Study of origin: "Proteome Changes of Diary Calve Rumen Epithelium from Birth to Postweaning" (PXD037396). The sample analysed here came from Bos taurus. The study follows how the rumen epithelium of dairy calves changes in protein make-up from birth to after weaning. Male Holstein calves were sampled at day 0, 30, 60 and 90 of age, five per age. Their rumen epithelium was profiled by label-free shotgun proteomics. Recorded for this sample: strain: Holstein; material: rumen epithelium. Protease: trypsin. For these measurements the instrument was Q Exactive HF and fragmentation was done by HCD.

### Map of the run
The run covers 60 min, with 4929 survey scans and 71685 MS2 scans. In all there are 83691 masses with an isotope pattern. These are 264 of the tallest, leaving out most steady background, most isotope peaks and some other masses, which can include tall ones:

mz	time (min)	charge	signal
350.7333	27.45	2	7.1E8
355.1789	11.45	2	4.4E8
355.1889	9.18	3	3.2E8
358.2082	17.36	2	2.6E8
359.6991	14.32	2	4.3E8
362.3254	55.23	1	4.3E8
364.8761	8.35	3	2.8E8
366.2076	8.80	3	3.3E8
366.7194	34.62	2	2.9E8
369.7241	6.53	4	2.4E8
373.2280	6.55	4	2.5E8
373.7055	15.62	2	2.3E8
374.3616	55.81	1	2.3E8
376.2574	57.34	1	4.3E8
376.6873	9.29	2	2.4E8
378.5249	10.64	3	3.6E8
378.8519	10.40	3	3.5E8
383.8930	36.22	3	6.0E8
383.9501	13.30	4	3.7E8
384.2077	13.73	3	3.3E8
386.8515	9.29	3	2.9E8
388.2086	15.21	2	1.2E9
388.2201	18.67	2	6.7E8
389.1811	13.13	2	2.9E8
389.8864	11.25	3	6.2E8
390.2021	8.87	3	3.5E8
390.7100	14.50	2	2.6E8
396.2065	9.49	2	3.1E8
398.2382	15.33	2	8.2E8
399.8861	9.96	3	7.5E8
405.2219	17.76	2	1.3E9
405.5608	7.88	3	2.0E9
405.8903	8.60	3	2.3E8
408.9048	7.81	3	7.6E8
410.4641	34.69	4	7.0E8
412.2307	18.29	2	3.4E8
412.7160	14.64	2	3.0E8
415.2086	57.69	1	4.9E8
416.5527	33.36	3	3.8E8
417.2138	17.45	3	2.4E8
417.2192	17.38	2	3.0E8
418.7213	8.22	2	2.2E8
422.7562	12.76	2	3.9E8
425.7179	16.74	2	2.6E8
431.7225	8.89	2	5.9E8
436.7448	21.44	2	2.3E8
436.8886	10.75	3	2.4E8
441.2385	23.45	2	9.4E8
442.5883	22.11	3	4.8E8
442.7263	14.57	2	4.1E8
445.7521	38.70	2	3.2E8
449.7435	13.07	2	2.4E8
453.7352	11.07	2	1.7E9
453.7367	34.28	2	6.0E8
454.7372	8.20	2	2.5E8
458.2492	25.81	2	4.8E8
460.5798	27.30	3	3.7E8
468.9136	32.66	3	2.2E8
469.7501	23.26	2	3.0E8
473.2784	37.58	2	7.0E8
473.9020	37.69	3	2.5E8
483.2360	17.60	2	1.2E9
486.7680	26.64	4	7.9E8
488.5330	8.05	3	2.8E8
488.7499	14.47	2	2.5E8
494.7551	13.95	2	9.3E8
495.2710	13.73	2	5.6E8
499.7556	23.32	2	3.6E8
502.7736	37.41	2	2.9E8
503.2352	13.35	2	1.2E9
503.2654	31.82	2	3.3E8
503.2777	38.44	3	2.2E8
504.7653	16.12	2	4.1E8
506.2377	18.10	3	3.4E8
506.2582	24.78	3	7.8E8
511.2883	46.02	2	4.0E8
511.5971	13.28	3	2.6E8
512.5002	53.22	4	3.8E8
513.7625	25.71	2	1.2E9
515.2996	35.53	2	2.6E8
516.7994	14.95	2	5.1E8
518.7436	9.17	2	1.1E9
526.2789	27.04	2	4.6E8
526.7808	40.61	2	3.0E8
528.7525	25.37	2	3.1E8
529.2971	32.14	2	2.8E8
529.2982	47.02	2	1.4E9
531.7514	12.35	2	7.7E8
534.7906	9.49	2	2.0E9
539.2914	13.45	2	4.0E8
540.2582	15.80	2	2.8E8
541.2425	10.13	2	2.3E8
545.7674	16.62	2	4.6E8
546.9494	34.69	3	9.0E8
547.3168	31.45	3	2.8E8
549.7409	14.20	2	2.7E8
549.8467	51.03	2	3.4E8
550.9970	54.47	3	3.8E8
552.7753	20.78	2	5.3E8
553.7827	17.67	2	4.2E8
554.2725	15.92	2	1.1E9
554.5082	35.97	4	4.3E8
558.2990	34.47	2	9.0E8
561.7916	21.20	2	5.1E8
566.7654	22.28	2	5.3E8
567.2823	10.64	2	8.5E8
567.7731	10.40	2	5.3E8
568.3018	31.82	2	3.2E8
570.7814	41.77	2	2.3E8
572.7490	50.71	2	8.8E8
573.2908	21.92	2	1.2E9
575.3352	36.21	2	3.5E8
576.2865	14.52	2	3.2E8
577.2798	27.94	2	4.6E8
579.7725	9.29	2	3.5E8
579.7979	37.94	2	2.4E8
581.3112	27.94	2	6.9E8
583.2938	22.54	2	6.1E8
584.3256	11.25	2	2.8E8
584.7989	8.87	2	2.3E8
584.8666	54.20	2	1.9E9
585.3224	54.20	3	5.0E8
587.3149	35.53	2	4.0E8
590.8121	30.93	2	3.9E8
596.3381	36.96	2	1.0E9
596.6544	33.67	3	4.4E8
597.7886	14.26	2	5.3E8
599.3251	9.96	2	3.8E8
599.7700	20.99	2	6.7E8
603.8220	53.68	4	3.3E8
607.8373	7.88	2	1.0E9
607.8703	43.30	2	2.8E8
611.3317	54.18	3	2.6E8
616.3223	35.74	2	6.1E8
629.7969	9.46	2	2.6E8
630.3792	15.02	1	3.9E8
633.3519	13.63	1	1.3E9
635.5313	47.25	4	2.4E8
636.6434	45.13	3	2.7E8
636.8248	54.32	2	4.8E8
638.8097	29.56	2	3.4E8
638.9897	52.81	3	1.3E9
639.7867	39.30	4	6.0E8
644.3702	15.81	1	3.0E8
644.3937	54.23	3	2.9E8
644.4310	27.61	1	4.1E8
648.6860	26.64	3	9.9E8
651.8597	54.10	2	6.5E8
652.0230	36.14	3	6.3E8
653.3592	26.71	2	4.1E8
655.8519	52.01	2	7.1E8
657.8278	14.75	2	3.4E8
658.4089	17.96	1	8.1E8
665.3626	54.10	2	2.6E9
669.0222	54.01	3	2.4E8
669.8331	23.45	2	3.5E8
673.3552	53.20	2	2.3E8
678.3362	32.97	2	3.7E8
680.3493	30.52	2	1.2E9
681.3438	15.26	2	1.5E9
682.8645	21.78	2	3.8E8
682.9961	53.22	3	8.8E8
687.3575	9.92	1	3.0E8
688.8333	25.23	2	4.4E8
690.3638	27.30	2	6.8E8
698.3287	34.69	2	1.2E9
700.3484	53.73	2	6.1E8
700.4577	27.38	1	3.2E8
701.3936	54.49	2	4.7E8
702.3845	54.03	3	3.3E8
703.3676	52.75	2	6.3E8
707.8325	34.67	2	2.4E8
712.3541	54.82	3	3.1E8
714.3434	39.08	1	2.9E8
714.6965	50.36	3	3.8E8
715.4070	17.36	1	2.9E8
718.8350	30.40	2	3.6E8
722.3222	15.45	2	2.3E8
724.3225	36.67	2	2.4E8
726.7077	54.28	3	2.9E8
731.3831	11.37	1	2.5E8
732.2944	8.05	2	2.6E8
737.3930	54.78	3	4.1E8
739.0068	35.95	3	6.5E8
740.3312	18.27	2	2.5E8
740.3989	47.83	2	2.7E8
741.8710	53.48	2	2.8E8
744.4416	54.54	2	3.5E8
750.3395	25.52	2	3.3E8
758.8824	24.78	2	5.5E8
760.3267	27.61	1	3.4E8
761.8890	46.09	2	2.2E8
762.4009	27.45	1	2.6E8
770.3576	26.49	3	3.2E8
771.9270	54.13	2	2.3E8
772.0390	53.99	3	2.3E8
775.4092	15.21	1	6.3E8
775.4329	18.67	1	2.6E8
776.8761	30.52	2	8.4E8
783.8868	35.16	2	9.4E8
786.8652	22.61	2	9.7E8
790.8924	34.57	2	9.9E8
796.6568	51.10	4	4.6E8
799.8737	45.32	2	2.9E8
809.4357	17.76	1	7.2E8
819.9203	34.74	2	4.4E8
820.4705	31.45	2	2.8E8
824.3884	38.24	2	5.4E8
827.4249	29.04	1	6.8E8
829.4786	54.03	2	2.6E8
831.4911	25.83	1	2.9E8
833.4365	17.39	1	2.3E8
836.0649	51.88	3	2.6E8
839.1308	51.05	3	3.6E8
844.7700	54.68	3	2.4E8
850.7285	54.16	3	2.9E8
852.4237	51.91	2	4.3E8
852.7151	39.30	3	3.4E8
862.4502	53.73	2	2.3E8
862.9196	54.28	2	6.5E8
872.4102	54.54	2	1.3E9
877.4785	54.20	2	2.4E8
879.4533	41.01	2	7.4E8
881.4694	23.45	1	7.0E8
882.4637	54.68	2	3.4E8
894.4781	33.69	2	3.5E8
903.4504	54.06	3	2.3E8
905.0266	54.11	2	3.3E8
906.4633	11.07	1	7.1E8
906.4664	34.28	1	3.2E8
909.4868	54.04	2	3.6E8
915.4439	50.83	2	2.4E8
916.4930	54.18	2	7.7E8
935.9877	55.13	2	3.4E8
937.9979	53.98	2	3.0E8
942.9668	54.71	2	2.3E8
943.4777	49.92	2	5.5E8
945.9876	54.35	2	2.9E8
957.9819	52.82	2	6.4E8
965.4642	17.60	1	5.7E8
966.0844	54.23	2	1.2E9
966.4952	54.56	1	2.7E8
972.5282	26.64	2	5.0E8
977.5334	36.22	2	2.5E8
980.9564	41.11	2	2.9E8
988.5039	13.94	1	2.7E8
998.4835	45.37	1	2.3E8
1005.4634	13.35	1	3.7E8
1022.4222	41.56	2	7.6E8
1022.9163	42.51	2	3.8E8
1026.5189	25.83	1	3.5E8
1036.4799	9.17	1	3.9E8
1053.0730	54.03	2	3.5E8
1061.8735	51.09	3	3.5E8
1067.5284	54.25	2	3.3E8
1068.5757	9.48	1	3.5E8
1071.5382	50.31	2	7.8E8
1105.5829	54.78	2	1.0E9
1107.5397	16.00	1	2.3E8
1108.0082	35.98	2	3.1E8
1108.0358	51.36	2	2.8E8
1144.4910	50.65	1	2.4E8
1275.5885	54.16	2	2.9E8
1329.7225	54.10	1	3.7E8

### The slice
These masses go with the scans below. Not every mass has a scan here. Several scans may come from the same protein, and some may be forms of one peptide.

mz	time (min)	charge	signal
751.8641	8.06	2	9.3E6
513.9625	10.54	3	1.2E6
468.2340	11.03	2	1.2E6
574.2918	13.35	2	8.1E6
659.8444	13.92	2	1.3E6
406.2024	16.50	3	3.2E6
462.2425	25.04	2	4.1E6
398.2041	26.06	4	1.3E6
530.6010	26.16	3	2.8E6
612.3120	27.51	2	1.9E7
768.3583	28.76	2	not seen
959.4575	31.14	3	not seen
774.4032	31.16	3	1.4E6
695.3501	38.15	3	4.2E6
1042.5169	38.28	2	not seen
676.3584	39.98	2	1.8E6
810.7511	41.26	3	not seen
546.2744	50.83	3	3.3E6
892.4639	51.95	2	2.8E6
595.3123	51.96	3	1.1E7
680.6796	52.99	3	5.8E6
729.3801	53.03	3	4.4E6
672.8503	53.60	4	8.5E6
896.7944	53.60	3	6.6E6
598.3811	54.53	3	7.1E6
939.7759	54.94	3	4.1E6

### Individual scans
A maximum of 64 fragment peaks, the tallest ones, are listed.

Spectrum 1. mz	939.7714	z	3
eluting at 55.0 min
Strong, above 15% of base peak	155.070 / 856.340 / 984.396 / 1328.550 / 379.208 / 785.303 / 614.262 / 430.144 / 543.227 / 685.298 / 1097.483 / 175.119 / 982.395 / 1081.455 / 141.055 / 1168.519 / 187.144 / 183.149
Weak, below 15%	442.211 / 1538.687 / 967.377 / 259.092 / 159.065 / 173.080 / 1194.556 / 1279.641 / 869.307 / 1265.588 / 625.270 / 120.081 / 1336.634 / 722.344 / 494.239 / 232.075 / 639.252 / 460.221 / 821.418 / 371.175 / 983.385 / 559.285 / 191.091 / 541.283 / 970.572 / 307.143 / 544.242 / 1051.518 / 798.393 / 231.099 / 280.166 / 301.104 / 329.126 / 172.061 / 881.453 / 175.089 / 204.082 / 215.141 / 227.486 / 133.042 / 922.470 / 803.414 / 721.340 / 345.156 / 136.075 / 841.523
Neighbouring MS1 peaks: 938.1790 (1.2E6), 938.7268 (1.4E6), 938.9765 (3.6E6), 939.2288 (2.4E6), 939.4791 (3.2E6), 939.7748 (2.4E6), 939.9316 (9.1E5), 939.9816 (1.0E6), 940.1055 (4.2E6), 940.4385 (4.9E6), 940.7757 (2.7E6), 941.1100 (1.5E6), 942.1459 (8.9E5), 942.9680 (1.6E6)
Ions assigned: y1 175.119, y3 379.208, y4 494.239, y5 625.270, y6 785.303, y7 856.340, y8 984.396, y9 1097.483, y10 1168.519, y11 1328.550, y13 1538.687, b5 460.221, b6 559.285, b7 722.344, b8 821.418, b9 922.470, b10 1051.518, y8-NH3 967.377, b4-H2O 329.126, b5-H2O 442.211, b6-H2O 541.283, b8-H2O 803.414, a2 175.089, TE internal 231.099, C(+57.02)A internal 232.075, IC(+57.02)A internal 345.156, PIC(+57.02) internal 371.175, F immonium 120.081, C(cam) immonium 133.042, Y immonium 136.075
Top hit: AMGSIVYVTEIDPIC(+57.02)ALQAC(+57.02)MDGFR
Assignment confidence: 0.99
Other candidates: -

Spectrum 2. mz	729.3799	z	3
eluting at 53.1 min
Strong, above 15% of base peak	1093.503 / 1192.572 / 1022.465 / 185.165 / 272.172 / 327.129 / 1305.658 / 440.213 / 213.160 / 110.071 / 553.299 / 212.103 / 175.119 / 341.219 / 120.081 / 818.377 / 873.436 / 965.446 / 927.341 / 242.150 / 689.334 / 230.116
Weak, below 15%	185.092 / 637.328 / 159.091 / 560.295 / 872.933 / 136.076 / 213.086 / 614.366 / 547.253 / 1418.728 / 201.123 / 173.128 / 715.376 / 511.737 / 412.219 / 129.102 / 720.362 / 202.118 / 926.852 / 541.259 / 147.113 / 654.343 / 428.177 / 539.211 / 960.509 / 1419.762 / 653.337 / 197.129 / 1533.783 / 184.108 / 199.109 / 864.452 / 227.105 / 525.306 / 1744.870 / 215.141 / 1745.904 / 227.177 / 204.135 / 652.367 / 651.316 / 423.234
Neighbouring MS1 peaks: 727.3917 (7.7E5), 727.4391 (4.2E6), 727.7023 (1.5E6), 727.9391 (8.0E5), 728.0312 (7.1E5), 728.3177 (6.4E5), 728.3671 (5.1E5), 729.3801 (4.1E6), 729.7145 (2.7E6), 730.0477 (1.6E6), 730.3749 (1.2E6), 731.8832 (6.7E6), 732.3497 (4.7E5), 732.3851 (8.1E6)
Ions assigned: y1 175.119, y3 423.234, y4 560.295, y5 689.334, y6 818.377, y7 965.446, y8 1022.465, y8^2 511.737, y9 1093.503, y9^2 547.253, y10 1192.572, y11 1305.658, y11^2 653.337, y12 1418.728, y15 1744.870, y15^2 872.933, b2 213.160, b3 341.219, b8-NH3 864.452, a2 185.165, PN-CO internal 184.108, TP internal 199.109, PN internal 212.103, LL internal 227.177, LQ internal 242.150, PND internal 327.129, TPND internal 428.177, PNDL internal 440.213, PNDLL internal 553.299, PNDLLV internal 652.367, H immonium 110.071, F immonium 120.081, y15^2 13C 873.436
Top hit: VLQTPNDLLVAGFEEHTFR
Assignment confidence: 0.99
Other candidates: -

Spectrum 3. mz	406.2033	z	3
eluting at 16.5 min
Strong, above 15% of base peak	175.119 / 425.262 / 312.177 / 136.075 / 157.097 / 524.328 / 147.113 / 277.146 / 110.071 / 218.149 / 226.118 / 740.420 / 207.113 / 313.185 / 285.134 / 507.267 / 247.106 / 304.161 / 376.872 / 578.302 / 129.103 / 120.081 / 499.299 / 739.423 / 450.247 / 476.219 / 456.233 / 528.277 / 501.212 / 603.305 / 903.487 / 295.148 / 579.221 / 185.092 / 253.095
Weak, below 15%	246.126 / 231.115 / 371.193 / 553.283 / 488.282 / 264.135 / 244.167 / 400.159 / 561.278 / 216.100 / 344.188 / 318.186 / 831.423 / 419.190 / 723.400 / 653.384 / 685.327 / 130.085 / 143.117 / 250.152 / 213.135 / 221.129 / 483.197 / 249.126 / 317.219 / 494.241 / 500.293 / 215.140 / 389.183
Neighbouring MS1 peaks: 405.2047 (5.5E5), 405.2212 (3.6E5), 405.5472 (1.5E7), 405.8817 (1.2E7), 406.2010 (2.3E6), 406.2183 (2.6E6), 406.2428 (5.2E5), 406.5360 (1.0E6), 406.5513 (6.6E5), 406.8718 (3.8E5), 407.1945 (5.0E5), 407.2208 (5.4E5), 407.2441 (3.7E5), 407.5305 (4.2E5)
Ions assigned: y1 147.113, y2 218.149, y3 317.219, y5 488.282, y6 603.305, y8 831.423, b2 249.126, b4 501.212, y1-H2O 129.103, y1-NH3 130.085, b2-H2O 231.115, b4-H2O 483.197, a2 221.129, H immonium 110.071, F immonium 120.081
Top hit: TFHDLDGNVAK
Assignment confidence: 0.99
Other candidates: -

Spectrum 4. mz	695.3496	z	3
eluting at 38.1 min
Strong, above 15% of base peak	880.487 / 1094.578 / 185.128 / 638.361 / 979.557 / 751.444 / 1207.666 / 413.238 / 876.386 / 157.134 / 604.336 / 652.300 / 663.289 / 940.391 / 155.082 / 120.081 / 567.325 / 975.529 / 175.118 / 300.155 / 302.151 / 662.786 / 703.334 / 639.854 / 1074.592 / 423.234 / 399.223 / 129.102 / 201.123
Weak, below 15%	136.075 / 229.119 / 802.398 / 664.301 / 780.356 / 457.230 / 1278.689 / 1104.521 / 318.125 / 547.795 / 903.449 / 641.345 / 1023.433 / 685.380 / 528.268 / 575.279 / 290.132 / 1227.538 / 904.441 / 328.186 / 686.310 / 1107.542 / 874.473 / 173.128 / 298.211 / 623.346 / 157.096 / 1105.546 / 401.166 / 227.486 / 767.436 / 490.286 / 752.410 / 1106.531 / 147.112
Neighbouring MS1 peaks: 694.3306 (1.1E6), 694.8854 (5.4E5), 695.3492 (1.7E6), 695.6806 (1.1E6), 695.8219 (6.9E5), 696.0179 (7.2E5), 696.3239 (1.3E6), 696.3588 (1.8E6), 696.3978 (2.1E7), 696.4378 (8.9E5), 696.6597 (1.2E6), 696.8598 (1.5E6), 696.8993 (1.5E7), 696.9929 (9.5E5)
Ions assigned: y1 147.112, y5 575.279, y6 703.334, y7 802.398, y8 903.449, y10 1107.542, b7 685.380, y1-H2O 129.102, y6-NH3 686.310, F immonium 120.081, Y immonium 136.075
Top hit: GDKVTALYEGFTVQNEANK
Assignment confidence: 0.90
Other candidates: -

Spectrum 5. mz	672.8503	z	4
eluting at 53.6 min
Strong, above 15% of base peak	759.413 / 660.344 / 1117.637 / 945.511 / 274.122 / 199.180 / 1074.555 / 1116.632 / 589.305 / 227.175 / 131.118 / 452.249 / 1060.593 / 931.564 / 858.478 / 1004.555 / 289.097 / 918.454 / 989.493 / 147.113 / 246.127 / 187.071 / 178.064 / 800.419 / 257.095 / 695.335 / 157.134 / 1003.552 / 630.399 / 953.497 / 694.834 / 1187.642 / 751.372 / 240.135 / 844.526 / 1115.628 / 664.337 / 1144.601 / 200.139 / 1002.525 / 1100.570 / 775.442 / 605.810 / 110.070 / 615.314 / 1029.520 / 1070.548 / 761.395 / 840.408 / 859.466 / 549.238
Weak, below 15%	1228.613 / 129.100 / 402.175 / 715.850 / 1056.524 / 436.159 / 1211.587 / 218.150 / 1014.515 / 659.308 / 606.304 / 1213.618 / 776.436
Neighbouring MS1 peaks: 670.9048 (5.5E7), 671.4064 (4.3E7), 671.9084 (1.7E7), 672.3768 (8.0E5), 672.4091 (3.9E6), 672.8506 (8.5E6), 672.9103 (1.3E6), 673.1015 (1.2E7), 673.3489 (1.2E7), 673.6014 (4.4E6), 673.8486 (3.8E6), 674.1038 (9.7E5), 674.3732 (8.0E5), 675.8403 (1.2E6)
Ions assigned: y1 147.113, y4 452.249, y5 589.305, y6 660.344, y7 759.413, y8 858.478, y9 945.511, y10 1074.555, y11 1187.642, b2 274.122, b3 402.175, b4 549.238, b8 1002.525, b12^2 715.850, b13^2 751.372, a2 246.127, H immonium 110.070
Top hit: IC(+57.02)QFLSRPLGEEALESVVAHSAFK
Assignment confidence: 0.98
Other candidates: -

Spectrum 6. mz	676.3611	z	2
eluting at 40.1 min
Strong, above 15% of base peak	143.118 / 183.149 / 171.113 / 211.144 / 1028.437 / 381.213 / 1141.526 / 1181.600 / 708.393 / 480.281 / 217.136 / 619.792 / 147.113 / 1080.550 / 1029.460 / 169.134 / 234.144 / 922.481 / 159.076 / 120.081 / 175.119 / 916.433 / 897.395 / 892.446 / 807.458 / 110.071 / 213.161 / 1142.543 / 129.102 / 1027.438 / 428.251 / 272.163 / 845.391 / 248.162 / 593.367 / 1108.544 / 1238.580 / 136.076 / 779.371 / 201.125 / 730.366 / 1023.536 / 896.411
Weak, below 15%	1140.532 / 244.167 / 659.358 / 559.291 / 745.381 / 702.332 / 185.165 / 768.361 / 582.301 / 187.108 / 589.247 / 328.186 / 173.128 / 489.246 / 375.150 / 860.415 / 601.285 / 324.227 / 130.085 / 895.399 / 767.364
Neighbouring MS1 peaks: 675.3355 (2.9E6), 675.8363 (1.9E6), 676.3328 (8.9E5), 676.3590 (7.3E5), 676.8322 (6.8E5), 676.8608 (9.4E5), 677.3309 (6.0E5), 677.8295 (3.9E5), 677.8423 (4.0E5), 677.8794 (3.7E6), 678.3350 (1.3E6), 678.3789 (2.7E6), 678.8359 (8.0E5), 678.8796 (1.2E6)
Ions assigned: y1 147.113, y2 234.144, y3 381.213, y4 480.281, y5 593.367, y6 708.393, y7 807.458, y8 922.481, y9 1023.536, y10 1080.550, y11 1181.600, b2 171.113, b3 272.163, y1-H2O 129.102, y1-NH3 130.085, y11-H2O^2 582.301, a2 143.118, a3 244.167, VDI internal 328.186, TGTD internal 375.150, F immonium 120.081
Top hit: AVTGTDVDIVFSK
Assignment confidence: 0.99
Other candidates: -

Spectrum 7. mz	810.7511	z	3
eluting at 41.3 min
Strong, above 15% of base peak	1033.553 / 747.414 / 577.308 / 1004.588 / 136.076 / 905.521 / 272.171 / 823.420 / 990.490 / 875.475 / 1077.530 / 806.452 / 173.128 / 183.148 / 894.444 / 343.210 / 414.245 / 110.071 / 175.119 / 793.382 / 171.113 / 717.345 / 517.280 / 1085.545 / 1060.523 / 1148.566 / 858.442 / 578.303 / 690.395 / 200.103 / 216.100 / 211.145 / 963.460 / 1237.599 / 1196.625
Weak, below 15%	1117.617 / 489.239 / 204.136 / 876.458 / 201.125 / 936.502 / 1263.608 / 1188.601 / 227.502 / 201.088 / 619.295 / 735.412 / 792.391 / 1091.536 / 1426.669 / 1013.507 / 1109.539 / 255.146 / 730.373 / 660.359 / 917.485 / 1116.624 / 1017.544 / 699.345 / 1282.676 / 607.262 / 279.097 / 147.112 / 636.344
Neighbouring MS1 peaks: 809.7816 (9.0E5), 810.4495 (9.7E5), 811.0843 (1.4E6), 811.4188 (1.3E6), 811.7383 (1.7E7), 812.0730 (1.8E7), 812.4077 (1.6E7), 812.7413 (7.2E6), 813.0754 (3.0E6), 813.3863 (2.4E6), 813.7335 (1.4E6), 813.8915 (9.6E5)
Ions assigned: y1 175.119, y2 272.171, y3 343.210, y4 414.245, y5 577.308, y6 690.395, y7 747.414, y8 875.475, y9 990.490, y10 1077.530, y11 1148.566, y12 1263.608, y13 1426.669, b2 171.113, b9 806.452, b10 905.521, b11 1004.588, b13 1282.676, y2-NH3 255.146, y8-NH3 858.442, YD internal 279.097, H immonium 110.071, Y immonium 136.076
Top hit: LGVGAATHVVVYDASDQGLYAAPR
Assignment confidence: 0.99
Other candidates: -
Likely interfering peptide: AQQIHSQTSQQYPLYDLDLGK, charge 3, m/z 811.74; its peaks: y1 147.112, b2 200.103, y2 204.136, b5 578.303, y6 660.359, y7 823.420, b8 894.444, y8 936.502, y9 1033.553, b10 1109.539, y10 1196.625

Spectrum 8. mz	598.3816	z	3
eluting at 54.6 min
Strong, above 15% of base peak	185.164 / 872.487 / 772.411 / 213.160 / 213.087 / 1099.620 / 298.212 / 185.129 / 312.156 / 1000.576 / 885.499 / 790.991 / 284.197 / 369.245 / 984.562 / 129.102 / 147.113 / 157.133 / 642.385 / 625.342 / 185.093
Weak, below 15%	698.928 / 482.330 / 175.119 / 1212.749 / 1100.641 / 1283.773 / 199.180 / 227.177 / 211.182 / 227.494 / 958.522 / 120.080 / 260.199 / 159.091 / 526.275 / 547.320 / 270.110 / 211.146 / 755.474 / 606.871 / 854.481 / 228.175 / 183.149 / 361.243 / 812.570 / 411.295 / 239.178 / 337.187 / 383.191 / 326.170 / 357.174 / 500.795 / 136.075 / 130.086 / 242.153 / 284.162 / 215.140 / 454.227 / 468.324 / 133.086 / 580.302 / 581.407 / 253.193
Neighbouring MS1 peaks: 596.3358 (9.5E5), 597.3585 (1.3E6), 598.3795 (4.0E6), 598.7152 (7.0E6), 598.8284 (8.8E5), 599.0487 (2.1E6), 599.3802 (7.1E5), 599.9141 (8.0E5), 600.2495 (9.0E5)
Ions assigned: y1 147.113, y2 260.199, y3 361.243, y4 547.320, y7 872.487, y8 1000.576, y8^2 500.795, y10^2 606.871, y11 1283.773, y11^2 642.385, y12^2 698.928, y13^2 755.474, y14^2 790.991, b2 213.160, b3 284.197, b6 581.407, y1-H2O 129.102, y1-NH3 130.086, y7-H2O 854.481, a2 185.164, LA-CO internal 157.133, LA internal 185.129, LL-CO internal 199.180, TL internal 215.140, LL internal 227.177, LAL internal 298.212, PEV internal 326.170, LALL internal 411.295, W immonium 159.091
Top hit: VLALLALVKPEVWTLK
Assignment confidence: 0.99
Other candidates: -

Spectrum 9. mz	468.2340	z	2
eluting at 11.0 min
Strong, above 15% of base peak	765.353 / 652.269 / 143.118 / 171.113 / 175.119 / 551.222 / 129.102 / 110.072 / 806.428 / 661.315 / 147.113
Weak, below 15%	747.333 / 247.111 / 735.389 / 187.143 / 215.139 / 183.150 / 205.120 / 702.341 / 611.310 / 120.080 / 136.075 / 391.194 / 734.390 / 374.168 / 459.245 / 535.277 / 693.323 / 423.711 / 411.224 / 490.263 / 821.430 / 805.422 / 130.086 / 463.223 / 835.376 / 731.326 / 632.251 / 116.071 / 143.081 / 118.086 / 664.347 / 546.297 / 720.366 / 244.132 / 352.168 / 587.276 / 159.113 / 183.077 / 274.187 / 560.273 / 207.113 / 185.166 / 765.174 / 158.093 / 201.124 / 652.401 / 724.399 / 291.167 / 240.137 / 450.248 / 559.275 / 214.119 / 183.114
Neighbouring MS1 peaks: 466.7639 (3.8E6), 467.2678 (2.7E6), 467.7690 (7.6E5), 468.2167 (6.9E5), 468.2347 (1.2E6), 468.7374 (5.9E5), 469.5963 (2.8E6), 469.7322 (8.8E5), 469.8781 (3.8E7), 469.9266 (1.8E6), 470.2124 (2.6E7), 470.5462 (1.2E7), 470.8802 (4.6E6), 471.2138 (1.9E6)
Ions assigned: y1 175.119, y3 391.194, y4 551.222, y5 652.269, y6 765.353, b2 171.113, y1-NH3 158.093, y3-NH3 374.168, y7-H2O^2 423.711, a2 143.118, LT-CO internal 187.143, LT internal 215.139
Top hit: AVLTC(+57.02)SER
Assignment confidence: 0.99
Other candidates: -

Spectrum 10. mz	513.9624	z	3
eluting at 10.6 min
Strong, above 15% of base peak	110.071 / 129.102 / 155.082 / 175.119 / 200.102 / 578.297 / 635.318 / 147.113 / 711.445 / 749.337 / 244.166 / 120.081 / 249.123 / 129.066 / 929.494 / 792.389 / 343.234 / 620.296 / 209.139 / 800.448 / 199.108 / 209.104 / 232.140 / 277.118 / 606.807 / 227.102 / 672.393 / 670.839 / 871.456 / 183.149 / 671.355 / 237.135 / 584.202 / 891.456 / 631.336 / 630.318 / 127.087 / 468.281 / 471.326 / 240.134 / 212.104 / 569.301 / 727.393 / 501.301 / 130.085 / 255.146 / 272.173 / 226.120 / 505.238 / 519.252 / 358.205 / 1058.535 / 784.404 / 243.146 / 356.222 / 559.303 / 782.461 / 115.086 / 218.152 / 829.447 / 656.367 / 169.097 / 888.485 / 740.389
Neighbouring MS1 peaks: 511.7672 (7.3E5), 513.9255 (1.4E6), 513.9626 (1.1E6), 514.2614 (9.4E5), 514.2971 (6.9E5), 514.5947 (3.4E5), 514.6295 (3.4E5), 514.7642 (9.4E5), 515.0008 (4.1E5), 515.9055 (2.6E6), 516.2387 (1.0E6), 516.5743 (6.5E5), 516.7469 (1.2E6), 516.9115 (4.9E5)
Ions assigned: y1 147.113, y2 244.166, y4 501.301, y6 711.445, y6^2 356.222, b8 829.447, y1-H2O 129.102, y1-NH3 130.085, b7-H2O 740.389
Top hit: KVVSQESAPIKEPK
Assignment confidence: 0.90
Other candidates: -

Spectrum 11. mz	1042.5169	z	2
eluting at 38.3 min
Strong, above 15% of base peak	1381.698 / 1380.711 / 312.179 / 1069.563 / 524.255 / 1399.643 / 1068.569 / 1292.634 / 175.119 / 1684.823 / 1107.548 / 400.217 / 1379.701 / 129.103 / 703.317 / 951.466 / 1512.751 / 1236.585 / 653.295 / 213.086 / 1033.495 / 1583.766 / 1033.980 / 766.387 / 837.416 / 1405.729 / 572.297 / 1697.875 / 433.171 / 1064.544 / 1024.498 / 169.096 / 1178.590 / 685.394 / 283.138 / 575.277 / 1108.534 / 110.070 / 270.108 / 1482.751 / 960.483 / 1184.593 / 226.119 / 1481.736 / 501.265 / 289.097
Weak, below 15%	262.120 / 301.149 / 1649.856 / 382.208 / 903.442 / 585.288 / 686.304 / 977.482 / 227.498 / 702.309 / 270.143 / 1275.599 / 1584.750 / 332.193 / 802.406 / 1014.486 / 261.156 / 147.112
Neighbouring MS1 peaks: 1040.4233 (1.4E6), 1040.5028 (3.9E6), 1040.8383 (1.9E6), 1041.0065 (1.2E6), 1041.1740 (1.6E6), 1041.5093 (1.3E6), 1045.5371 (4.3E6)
Same neutral mass as scan 4, in a different charge state and at about the same time. Shared peaks include scan 4's b7, y1, y5, y7, y8 and y10.
Ions assigned: y1 147.112, y2 261.156, y3 332.193, y5 575.277, y7 802.406, y8 903.442, y10 1107.548, y11 1236.585, y12 1399.643, y13 1512.751, y14 1583.766, y15 1684.823, b3 301.149, b4 400.217, b5 501.265, b6 572.297, b7 685.394, b9 977.482, b13 1381.698, y1-H2O 129.103, y6-NH3 686.304, b3-H2O 283.138, b4-H2O 382.208, p-H2O^2 1033.495
Top hit: GDKVTALYEGFTVQNEANK
Assignment confidence: 0.99
Other candidates: -

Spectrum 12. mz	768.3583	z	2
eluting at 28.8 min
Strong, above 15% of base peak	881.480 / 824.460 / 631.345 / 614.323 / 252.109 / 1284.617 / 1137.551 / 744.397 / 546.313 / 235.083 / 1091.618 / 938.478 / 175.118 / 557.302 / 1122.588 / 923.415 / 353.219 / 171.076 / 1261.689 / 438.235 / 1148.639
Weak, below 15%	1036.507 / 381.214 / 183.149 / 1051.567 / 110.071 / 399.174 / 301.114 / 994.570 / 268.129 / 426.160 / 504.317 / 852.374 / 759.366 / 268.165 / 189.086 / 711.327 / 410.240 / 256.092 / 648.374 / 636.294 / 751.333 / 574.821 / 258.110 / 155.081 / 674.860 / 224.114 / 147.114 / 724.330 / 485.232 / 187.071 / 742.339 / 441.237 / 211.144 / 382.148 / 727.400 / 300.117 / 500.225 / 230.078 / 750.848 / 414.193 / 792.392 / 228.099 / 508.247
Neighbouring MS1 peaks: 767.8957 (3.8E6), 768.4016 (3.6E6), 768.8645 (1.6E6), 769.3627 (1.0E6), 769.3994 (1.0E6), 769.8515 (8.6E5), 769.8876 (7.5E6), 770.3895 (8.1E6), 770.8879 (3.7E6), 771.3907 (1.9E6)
Ions assigned: y1 175.118, y4 508.247, y6 724.330, y7 852.374, y8 923.415, y9 1036.507, y10 1137.551, y11 1284.617, b2 252.109, b3 399.174, b4 500.225, b2-NH3 235.083, b3-NH3 382.148, a2 224.114, p-H2O^2 759.366, H immonium 110.071
Top hit: NHFTLAQSEAFDR
Assignment confidence: 0.90
Other candidates: -

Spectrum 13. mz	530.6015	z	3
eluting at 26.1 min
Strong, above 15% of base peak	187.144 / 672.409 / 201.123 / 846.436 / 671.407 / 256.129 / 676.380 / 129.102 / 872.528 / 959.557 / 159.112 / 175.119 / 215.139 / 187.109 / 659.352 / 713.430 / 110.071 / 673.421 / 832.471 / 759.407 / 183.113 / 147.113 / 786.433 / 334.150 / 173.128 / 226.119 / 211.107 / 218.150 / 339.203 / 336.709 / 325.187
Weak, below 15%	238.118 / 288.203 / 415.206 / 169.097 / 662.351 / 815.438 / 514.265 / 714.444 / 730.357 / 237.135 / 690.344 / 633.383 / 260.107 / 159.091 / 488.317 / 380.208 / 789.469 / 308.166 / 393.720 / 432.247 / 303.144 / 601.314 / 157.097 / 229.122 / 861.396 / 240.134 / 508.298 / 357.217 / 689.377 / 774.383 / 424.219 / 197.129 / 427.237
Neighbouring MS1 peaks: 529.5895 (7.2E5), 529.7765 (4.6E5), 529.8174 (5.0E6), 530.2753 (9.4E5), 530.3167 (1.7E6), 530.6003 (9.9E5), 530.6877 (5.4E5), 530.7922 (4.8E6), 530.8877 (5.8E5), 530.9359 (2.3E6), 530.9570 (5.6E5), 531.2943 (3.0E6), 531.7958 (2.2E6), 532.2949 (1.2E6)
Ions assigned: y1 147.113, y5 601.314, y6 730.357, y7 861.396, b2 237.135, y1-H2O 129.102, H immonium 110.071
Top hit: VHAPPINMESVHMK
Assignment confidence: 0.90
Other candidates: -
Likely interfering peptide: TISPMVVDAK, charge 2, m/z 530.79; its peaks: b2 215.139, y2 218.150, y4 432.247, y6 662.351, y7 759.407, y8 846.436

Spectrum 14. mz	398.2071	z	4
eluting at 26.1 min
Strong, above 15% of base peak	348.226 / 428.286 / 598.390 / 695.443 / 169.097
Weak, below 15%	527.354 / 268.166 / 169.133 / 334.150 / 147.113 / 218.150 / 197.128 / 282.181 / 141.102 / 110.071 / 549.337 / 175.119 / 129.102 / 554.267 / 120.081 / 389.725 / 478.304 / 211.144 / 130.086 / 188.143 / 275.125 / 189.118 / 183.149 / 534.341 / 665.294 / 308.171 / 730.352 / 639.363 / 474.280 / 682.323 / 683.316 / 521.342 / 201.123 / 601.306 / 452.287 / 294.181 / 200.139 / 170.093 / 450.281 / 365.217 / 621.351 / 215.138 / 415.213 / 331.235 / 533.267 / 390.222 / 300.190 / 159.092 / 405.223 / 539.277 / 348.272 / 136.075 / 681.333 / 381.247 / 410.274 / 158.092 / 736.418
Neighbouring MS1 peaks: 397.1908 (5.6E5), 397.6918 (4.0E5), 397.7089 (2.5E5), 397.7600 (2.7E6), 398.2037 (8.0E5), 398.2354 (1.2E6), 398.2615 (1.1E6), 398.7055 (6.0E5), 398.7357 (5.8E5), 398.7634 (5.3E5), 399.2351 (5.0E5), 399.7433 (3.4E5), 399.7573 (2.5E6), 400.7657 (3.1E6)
Same neutral mass as scan 13, in a different charge state and at about the same time. Shared peaks include that scan's y1, y5 and y6.
Ions assigned: y1 147.113, y3 415.213, y5 601.306, y6 730.352, b3 308.171, b4 405.223, y1-H2O 129.102, y1-NH3 130.086, H immonium 110.071
Top hit: VHAPPINMESVHMK
Assignment confidence: 0.90
Other candidates: -

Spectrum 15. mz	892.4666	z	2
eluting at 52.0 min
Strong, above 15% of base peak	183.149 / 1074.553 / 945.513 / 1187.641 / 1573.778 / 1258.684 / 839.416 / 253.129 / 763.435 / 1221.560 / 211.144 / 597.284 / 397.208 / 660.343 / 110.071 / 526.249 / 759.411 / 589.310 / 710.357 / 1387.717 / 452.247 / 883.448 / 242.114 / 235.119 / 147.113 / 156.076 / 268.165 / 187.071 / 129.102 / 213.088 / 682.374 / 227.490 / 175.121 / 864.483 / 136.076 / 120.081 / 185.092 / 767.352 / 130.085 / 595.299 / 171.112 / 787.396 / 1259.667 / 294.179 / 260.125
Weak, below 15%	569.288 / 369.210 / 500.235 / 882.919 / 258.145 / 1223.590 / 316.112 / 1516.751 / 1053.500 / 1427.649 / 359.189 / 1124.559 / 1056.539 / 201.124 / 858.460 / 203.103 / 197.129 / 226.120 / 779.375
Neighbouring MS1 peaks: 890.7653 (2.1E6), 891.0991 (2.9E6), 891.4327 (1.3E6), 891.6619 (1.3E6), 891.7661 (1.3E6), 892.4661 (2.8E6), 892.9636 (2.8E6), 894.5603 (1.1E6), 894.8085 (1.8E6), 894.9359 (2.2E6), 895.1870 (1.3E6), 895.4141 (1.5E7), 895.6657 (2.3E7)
Compared with scan 5, this peptide measures about 904.45 Da lighter. The peaks in common include that scan's y1, y4, y5, y6, y7, y9, y10 and y11.
Ions assigned: y1 147.113, y2 294.179, y4 452.247, y5 589.310, y6 660.343, y7 759.411, y9 945.513, y10 1074.553, y11 1187.641, y12 1258.684, y13 1387.717, y14 1516.751, y15 1573.778, y15^2 787.396, b2 211.144, b3 268.165, b4 397.208, b5 526.249, b6 597.284, b8 839.416, b14^2 710.357, y1-H2O 129.102, y1-NH3 130.085, y10-H2O 1056.539, a2 183.149, a4 369.210, a6 569.288, p-H2O^2 883.448, LG internal 171.112, GE internal 187.071, GEE internal 316.112, H immonium 110.071, F immonium 120.081
Top hit: PLGEEALESVVAHSAFK
Assignment confidence: 0.99
Other candidates: -

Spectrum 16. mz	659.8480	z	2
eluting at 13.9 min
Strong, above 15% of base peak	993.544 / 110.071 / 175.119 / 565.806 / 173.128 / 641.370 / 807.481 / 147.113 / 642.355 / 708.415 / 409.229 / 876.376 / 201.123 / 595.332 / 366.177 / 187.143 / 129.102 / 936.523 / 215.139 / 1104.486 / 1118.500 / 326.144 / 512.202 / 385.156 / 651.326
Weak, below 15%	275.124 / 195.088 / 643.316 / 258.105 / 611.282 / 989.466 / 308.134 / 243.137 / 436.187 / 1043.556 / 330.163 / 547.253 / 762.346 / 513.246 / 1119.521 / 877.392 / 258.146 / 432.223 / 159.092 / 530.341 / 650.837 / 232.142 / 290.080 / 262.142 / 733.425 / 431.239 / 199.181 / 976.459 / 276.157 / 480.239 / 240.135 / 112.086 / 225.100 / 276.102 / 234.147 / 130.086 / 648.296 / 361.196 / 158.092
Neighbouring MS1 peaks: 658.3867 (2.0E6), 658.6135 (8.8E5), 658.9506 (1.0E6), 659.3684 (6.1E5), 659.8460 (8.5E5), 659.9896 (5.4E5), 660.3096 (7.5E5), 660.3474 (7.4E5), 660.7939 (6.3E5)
Ions assigned: y1 175.119, y3 409.229, y5 595.332, y6 708.415, y7 807.481, y8 936.523, y9 993.544, y10^2 565.806, b3 326.144, b6 611.282, y1-NH3 158.092, b3-H2O 308.134, p-H2O^2 650.837, p-NH3^2 651.326, IS-CO internal 173.128, HG internal 195.088, IS internal 201.123, H immonium 110.071, R-NH3 immonium 112.086
Top hit: TSHGEVISVPHR
Assignment confidence: 0.99
Other candidates: -

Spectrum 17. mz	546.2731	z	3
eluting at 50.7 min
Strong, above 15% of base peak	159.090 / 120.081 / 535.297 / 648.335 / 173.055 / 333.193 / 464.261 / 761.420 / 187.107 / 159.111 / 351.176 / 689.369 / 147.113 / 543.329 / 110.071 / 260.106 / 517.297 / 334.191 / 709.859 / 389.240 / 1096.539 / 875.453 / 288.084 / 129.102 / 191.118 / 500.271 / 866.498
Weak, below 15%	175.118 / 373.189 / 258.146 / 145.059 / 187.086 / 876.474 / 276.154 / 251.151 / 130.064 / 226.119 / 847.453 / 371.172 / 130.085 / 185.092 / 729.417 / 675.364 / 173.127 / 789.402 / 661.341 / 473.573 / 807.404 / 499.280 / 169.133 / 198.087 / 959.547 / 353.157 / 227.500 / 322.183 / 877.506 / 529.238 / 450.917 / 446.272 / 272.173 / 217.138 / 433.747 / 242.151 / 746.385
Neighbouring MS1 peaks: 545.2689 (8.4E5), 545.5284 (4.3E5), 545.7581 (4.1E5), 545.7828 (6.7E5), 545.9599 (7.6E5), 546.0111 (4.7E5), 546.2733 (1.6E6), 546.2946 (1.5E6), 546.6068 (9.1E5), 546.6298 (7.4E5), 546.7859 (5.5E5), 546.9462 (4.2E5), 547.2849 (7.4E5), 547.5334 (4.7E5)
Ions assigned: y1 147.113, y2 333.193, y3 446.272, y4 543.329, y4^2 272.173, y6 729.417, y7 866.498, y7^2 433.747, y11^2 675.364, b2 173.055, b3 288.084, y1-H2O 129.102, y1-NH3 130.085, a2 145.059, PSW internal 371.172, H immonium 110.071, W immonium 159.090
Top hit: DGDPSWIHSVPIWK
Assignment confidence: 0.99
Other candidates: -
Likely interfering peptide: NVHLAPGWLMQLEK, charge 3, m/z 545.96; its peaks: y2 276.154, b3 351.176, y3 389.240, b4 464.261, y4 517.297, b5 535.297, y5 648.335, b7 689.369, y6 761.420, b8 875.453

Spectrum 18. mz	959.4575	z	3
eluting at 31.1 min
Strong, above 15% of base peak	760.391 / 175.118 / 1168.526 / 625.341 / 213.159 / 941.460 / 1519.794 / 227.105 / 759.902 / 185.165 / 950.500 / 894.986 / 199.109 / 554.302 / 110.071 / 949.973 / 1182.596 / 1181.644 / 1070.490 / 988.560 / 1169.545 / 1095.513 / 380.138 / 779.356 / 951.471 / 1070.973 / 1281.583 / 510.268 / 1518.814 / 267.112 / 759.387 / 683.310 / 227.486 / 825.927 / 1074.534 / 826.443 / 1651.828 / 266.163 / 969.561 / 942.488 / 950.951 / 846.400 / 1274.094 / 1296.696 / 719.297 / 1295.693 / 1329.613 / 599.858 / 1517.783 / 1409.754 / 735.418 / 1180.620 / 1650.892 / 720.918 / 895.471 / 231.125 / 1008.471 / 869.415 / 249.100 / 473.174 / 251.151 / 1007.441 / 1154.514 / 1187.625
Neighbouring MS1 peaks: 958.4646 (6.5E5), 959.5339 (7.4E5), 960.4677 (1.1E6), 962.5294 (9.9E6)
Ions assigned: y1 175.118, y5 554.302, y6 625.341, y8 869.415, y10 1095.513, y12 1329.613, y20^2 1070.490, y22^2 1168.526, y24^2 1281.583, b2 213.159, a2 185.165, H immonium 110.071
Top hit: VLTPEPVGANTQSHDFSPEEDAPPNAR with an M+1 precursor
Assignment confidence: 0.90
Other candidates: -

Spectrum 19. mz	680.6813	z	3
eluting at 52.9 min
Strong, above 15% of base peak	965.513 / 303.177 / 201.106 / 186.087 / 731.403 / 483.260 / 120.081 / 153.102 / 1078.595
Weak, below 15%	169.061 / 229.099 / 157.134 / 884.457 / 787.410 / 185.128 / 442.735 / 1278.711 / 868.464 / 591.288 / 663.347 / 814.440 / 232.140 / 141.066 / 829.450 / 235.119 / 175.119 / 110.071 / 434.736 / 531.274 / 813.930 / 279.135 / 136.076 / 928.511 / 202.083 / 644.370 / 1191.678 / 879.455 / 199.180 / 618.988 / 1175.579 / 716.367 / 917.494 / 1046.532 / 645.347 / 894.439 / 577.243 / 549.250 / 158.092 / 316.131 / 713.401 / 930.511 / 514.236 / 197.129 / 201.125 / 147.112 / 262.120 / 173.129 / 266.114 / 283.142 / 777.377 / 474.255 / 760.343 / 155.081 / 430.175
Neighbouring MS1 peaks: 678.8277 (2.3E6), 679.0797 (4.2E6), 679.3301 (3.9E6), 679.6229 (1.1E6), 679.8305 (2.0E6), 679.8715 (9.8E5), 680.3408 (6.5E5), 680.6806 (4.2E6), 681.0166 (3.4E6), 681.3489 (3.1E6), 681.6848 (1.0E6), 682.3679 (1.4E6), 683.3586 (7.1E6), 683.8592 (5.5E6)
Ions assigned: y1 175.119, y2 303.177, y5 644.370, y6 731.403, y7 868.464, y7^2 434.736, y8 965.513, y8^2 483.260, y9 1078.595, y10 1191.678, y11 1278.711, y12^2 713.401, y14^2 813.930, y15^2 879.455, y16^3 618.988, b2 186.087, b3 283.142, y8-H2O^2 474.255, b2-NH3 169.061, b3-NH3 266.114, a2 158.092, SL-CO internal 173.129, PM-CO internal 201.106, SL internal 201.125, SN internal 202.083, PM internal 229.099, PH internal 235.119, NF internal 262.120, PMS internal 316.131, NPMS internal 430.175, PMSNF internal 577.243, PHSLLD internal 663.347, H immonium 110.071, F immonium 120.081
Top hit: ANPMSNFSLLPHSLLDQR
Assignment confidence: 0.99
Other candidates: -

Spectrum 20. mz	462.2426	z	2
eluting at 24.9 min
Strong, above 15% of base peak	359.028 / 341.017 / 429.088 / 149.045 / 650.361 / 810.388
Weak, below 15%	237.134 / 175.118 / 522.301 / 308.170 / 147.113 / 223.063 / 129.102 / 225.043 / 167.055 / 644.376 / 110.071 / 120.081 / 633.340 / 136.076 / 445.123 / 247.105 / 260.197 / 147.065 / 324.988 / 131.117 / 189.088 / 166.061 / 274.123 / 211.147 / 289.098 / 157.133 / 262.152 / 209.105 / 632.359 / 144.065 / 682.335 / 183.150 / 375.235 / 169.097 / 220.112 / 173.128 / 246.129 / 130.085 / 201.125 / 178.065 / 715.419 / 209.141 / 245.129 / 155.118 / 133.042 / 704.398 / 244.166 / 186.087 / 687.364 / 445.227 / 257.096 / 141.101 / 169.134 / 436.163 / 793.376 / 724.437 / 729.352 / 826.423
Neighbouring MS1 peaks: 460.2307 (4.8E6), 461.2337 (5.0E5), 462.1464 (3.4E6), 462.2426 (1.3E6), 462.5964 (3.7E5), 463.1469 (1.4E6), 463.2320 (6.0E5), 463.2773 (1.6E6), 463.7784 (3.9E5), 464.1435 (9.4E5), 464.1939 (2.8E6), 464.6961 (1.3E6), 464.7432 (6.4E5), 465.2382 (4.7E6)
Ions assigned: y1 175.118, y2 262.152, y3 375.235, y4 522.301, y5 650.361, y6 810.388, b2 274.123, y2-NH3 245.129, y5-H2O 632.359, y5-NH3 633.340, y6-NH3 793.376, a2 246.129, F immonium 120.081, C(cam) immonium 133.042
Top hit: IC(+57.02)QFLSR
Assignment confidence: 0.90
Other candidates: -

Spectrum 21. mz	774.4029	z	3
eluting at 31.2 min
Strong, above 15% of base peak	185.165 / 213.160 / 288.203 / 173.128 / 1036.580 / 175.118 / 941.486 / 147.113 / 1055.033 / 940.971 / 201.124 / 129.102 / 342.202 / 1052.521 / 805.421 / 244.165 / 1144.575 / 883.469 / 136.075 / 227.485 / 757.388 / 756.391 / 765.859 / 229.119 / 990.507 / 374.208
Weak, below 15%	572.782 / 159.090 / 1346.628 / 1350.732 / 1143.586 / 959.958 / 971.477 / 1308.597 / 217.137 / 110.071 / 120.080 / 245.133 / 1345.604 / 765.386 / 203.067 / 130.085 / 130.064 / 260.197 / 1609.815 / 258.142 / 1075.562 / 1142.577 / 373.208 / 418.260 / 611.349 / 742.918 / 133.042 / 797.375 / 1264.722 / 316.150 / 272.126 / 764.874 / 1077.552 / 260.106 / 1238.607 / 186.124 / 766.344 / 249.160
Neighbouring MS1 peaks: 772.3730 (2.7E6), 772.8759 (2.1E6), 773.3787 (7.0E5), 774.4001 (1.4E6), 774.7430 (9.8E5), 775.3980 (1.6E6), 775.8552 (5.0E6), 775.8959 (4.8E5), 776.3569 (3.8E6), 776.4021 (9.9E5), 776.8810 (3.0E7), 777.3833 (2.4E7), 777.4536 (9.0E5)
Ions assigned: y1 147.113, y2 260.197, y4 418.260, y10 1036.580, y12^2 611.349, y13 1350.732, y15 1609.815, y15^2 805.421, y17^2 883.469, y18^2 940.971, y19^2 990.507, y20^2 1055.033, b2 213.160, b3 342.202, b9 971.477, y1-H2O 129.102, y1-NH3 130.085, y4-NH3^2 201.124, a2 185.165, GK internal 186.124, VE internal 229.119, VSA internal 258.142, VC(+57.02) internal 260.106, VN(+0.98)G internal 272.126, H immonium 110.071, C(cam) immonium 133.042
Top hit: IVEVN(+0.98)GVC(+57.02)VEGKPHGEVVSAIK
Assignment confidence: 0.90
Other candidates: -

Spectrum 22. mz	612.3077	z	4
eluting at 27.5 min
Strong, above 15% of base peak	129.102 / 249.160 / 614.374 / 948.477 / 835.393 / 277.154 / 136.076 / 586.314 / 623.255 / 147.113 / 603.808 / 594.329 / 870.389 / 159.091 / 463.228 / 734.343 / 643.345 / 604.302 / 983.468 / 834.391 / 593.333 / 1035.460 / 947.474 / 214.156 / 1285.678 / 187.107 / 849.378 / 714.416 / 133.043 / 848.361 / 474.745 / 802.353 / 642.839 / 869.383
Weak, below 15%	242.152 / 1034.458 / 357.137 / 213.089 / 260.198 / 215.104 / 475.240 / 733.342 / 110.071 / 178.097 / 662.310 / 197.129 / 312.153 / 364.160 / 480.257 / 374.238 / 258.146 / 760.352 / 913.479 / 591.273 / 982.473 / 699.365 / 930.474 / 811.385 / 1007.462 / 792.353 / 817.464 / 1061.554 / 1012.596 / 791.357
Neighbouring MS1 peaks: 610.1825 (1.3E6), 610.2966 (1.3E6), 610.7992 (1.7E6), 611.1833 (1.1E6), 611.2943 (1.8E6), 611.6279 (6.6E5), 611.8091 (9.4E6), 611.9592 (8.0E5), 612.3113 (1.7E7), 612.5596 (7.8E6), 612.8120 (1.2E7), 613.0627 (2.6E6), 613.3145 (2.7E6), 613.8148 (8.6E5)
Ions assigned: y1 147.113, y3 374.238, y6 734.343, y8 947.474, b2 277.154, b17^2 1035.460, y1-H2O 129.102, y2-NH3 258.146, y16-NH3^2 982.473, a2 249.160, Y immonium 136.076, y8 13C 948.477
Top hit: LYGEKEFRNIMDNVMDNVQK with an M+3 precursor
Assignment confidence: 0.40
Other candidates: -

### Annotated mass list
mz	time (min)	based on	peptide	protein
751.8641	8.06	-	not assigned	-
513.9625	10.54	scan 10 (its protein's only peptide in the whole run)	KVVSQESAPIKEPK	SH3D21 (rests on one peptide)
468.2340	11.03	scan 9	AVLTC(+57.02)SER	F11R
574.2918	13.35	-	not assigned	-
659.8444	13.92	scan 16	TSHGEVISVPHR	MTX1
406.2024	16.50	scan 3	TFHDLDGNVAK	ERMP1
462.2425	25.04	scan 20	IC(+57.02)QFLSR	SULT2B1
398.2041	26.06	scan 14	VHAPPINMESVHMK	ARCN1
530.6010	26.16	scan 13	VHAPPINMESVHMK	ARCN1
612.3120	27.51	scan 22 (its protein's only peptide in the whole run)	LYGEKEFRNIMDNVMDNVQK with an M+3 precursor (only a guess)	Serpin domain-containing protein (A0AAA9S3X6), if the peptide is right (rests on one peptide)
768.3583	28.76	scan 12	NHFTLAQSEAFDR	SULT2B1
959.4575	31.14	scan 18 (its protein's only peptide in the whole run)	VLTPEPVGANTQSHDFSPEEDAPPNAR with an M+1 precursor	SH3D21 (rests on one peptide)
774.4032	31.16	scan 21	IVEVN(+0.98)GVC(+57.02)VEGKPHGEVVSAIK	NHERF1
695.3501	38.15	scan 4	GDKVTALYEGFTVQNEANK	FGB
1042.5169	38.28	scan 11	GDKVTALYEGFTVQNEANK	FGB
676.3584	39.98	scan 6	AVTGTDVDIVFSK	TPPP3
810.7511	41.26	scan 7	LGVGAATHVVVYDASDQGLYAAPR	MPST
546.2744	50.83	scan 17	DGDPSWIHSVPIWK	SULT2B1
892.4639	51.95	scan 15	PLGEEALESVVAHSAFK	SULT2B1
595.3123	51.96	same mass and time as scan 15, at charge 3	PLGEEALESVVAHSAFK	SULT2B1
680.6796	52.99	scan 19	ANPMSNFSLLPHSLLDQR	SULT2B1
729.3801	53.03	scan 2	VLQTPNDLLVAGFEEHTFR	OTUB2
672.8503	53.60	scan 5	IC(+57.02)QFLSRPLGEEALESVVAHSAFK	SULT2B1
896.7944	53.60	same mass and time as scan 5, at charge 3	IC(+57.02)QFLSRPLGEEALESVVAHSAFK	SULT2B1
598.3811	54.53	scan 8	VLALLALVKPEVWTLK	PSME2
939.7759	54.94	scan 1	AMGSIVYVTEIDPIC(+57.02)ALQAC(+57.02)MDGFR	AHCYL2

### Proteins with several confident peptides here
- Scans 5, 12, 15, 17, 19 and 20: 6 peptides of Sulfotransferase (SULT2B1, A1A4N6). These scans cover residues 85-98, 223-246, 250-267 and 282-294 of its 338 residues.
- Scans 10 and 18: 2 peptides of SH3 domain containing 21 (SH3D21, F1MWB6). These scans cover residues 251-264 and 467-493 of its 676 residues.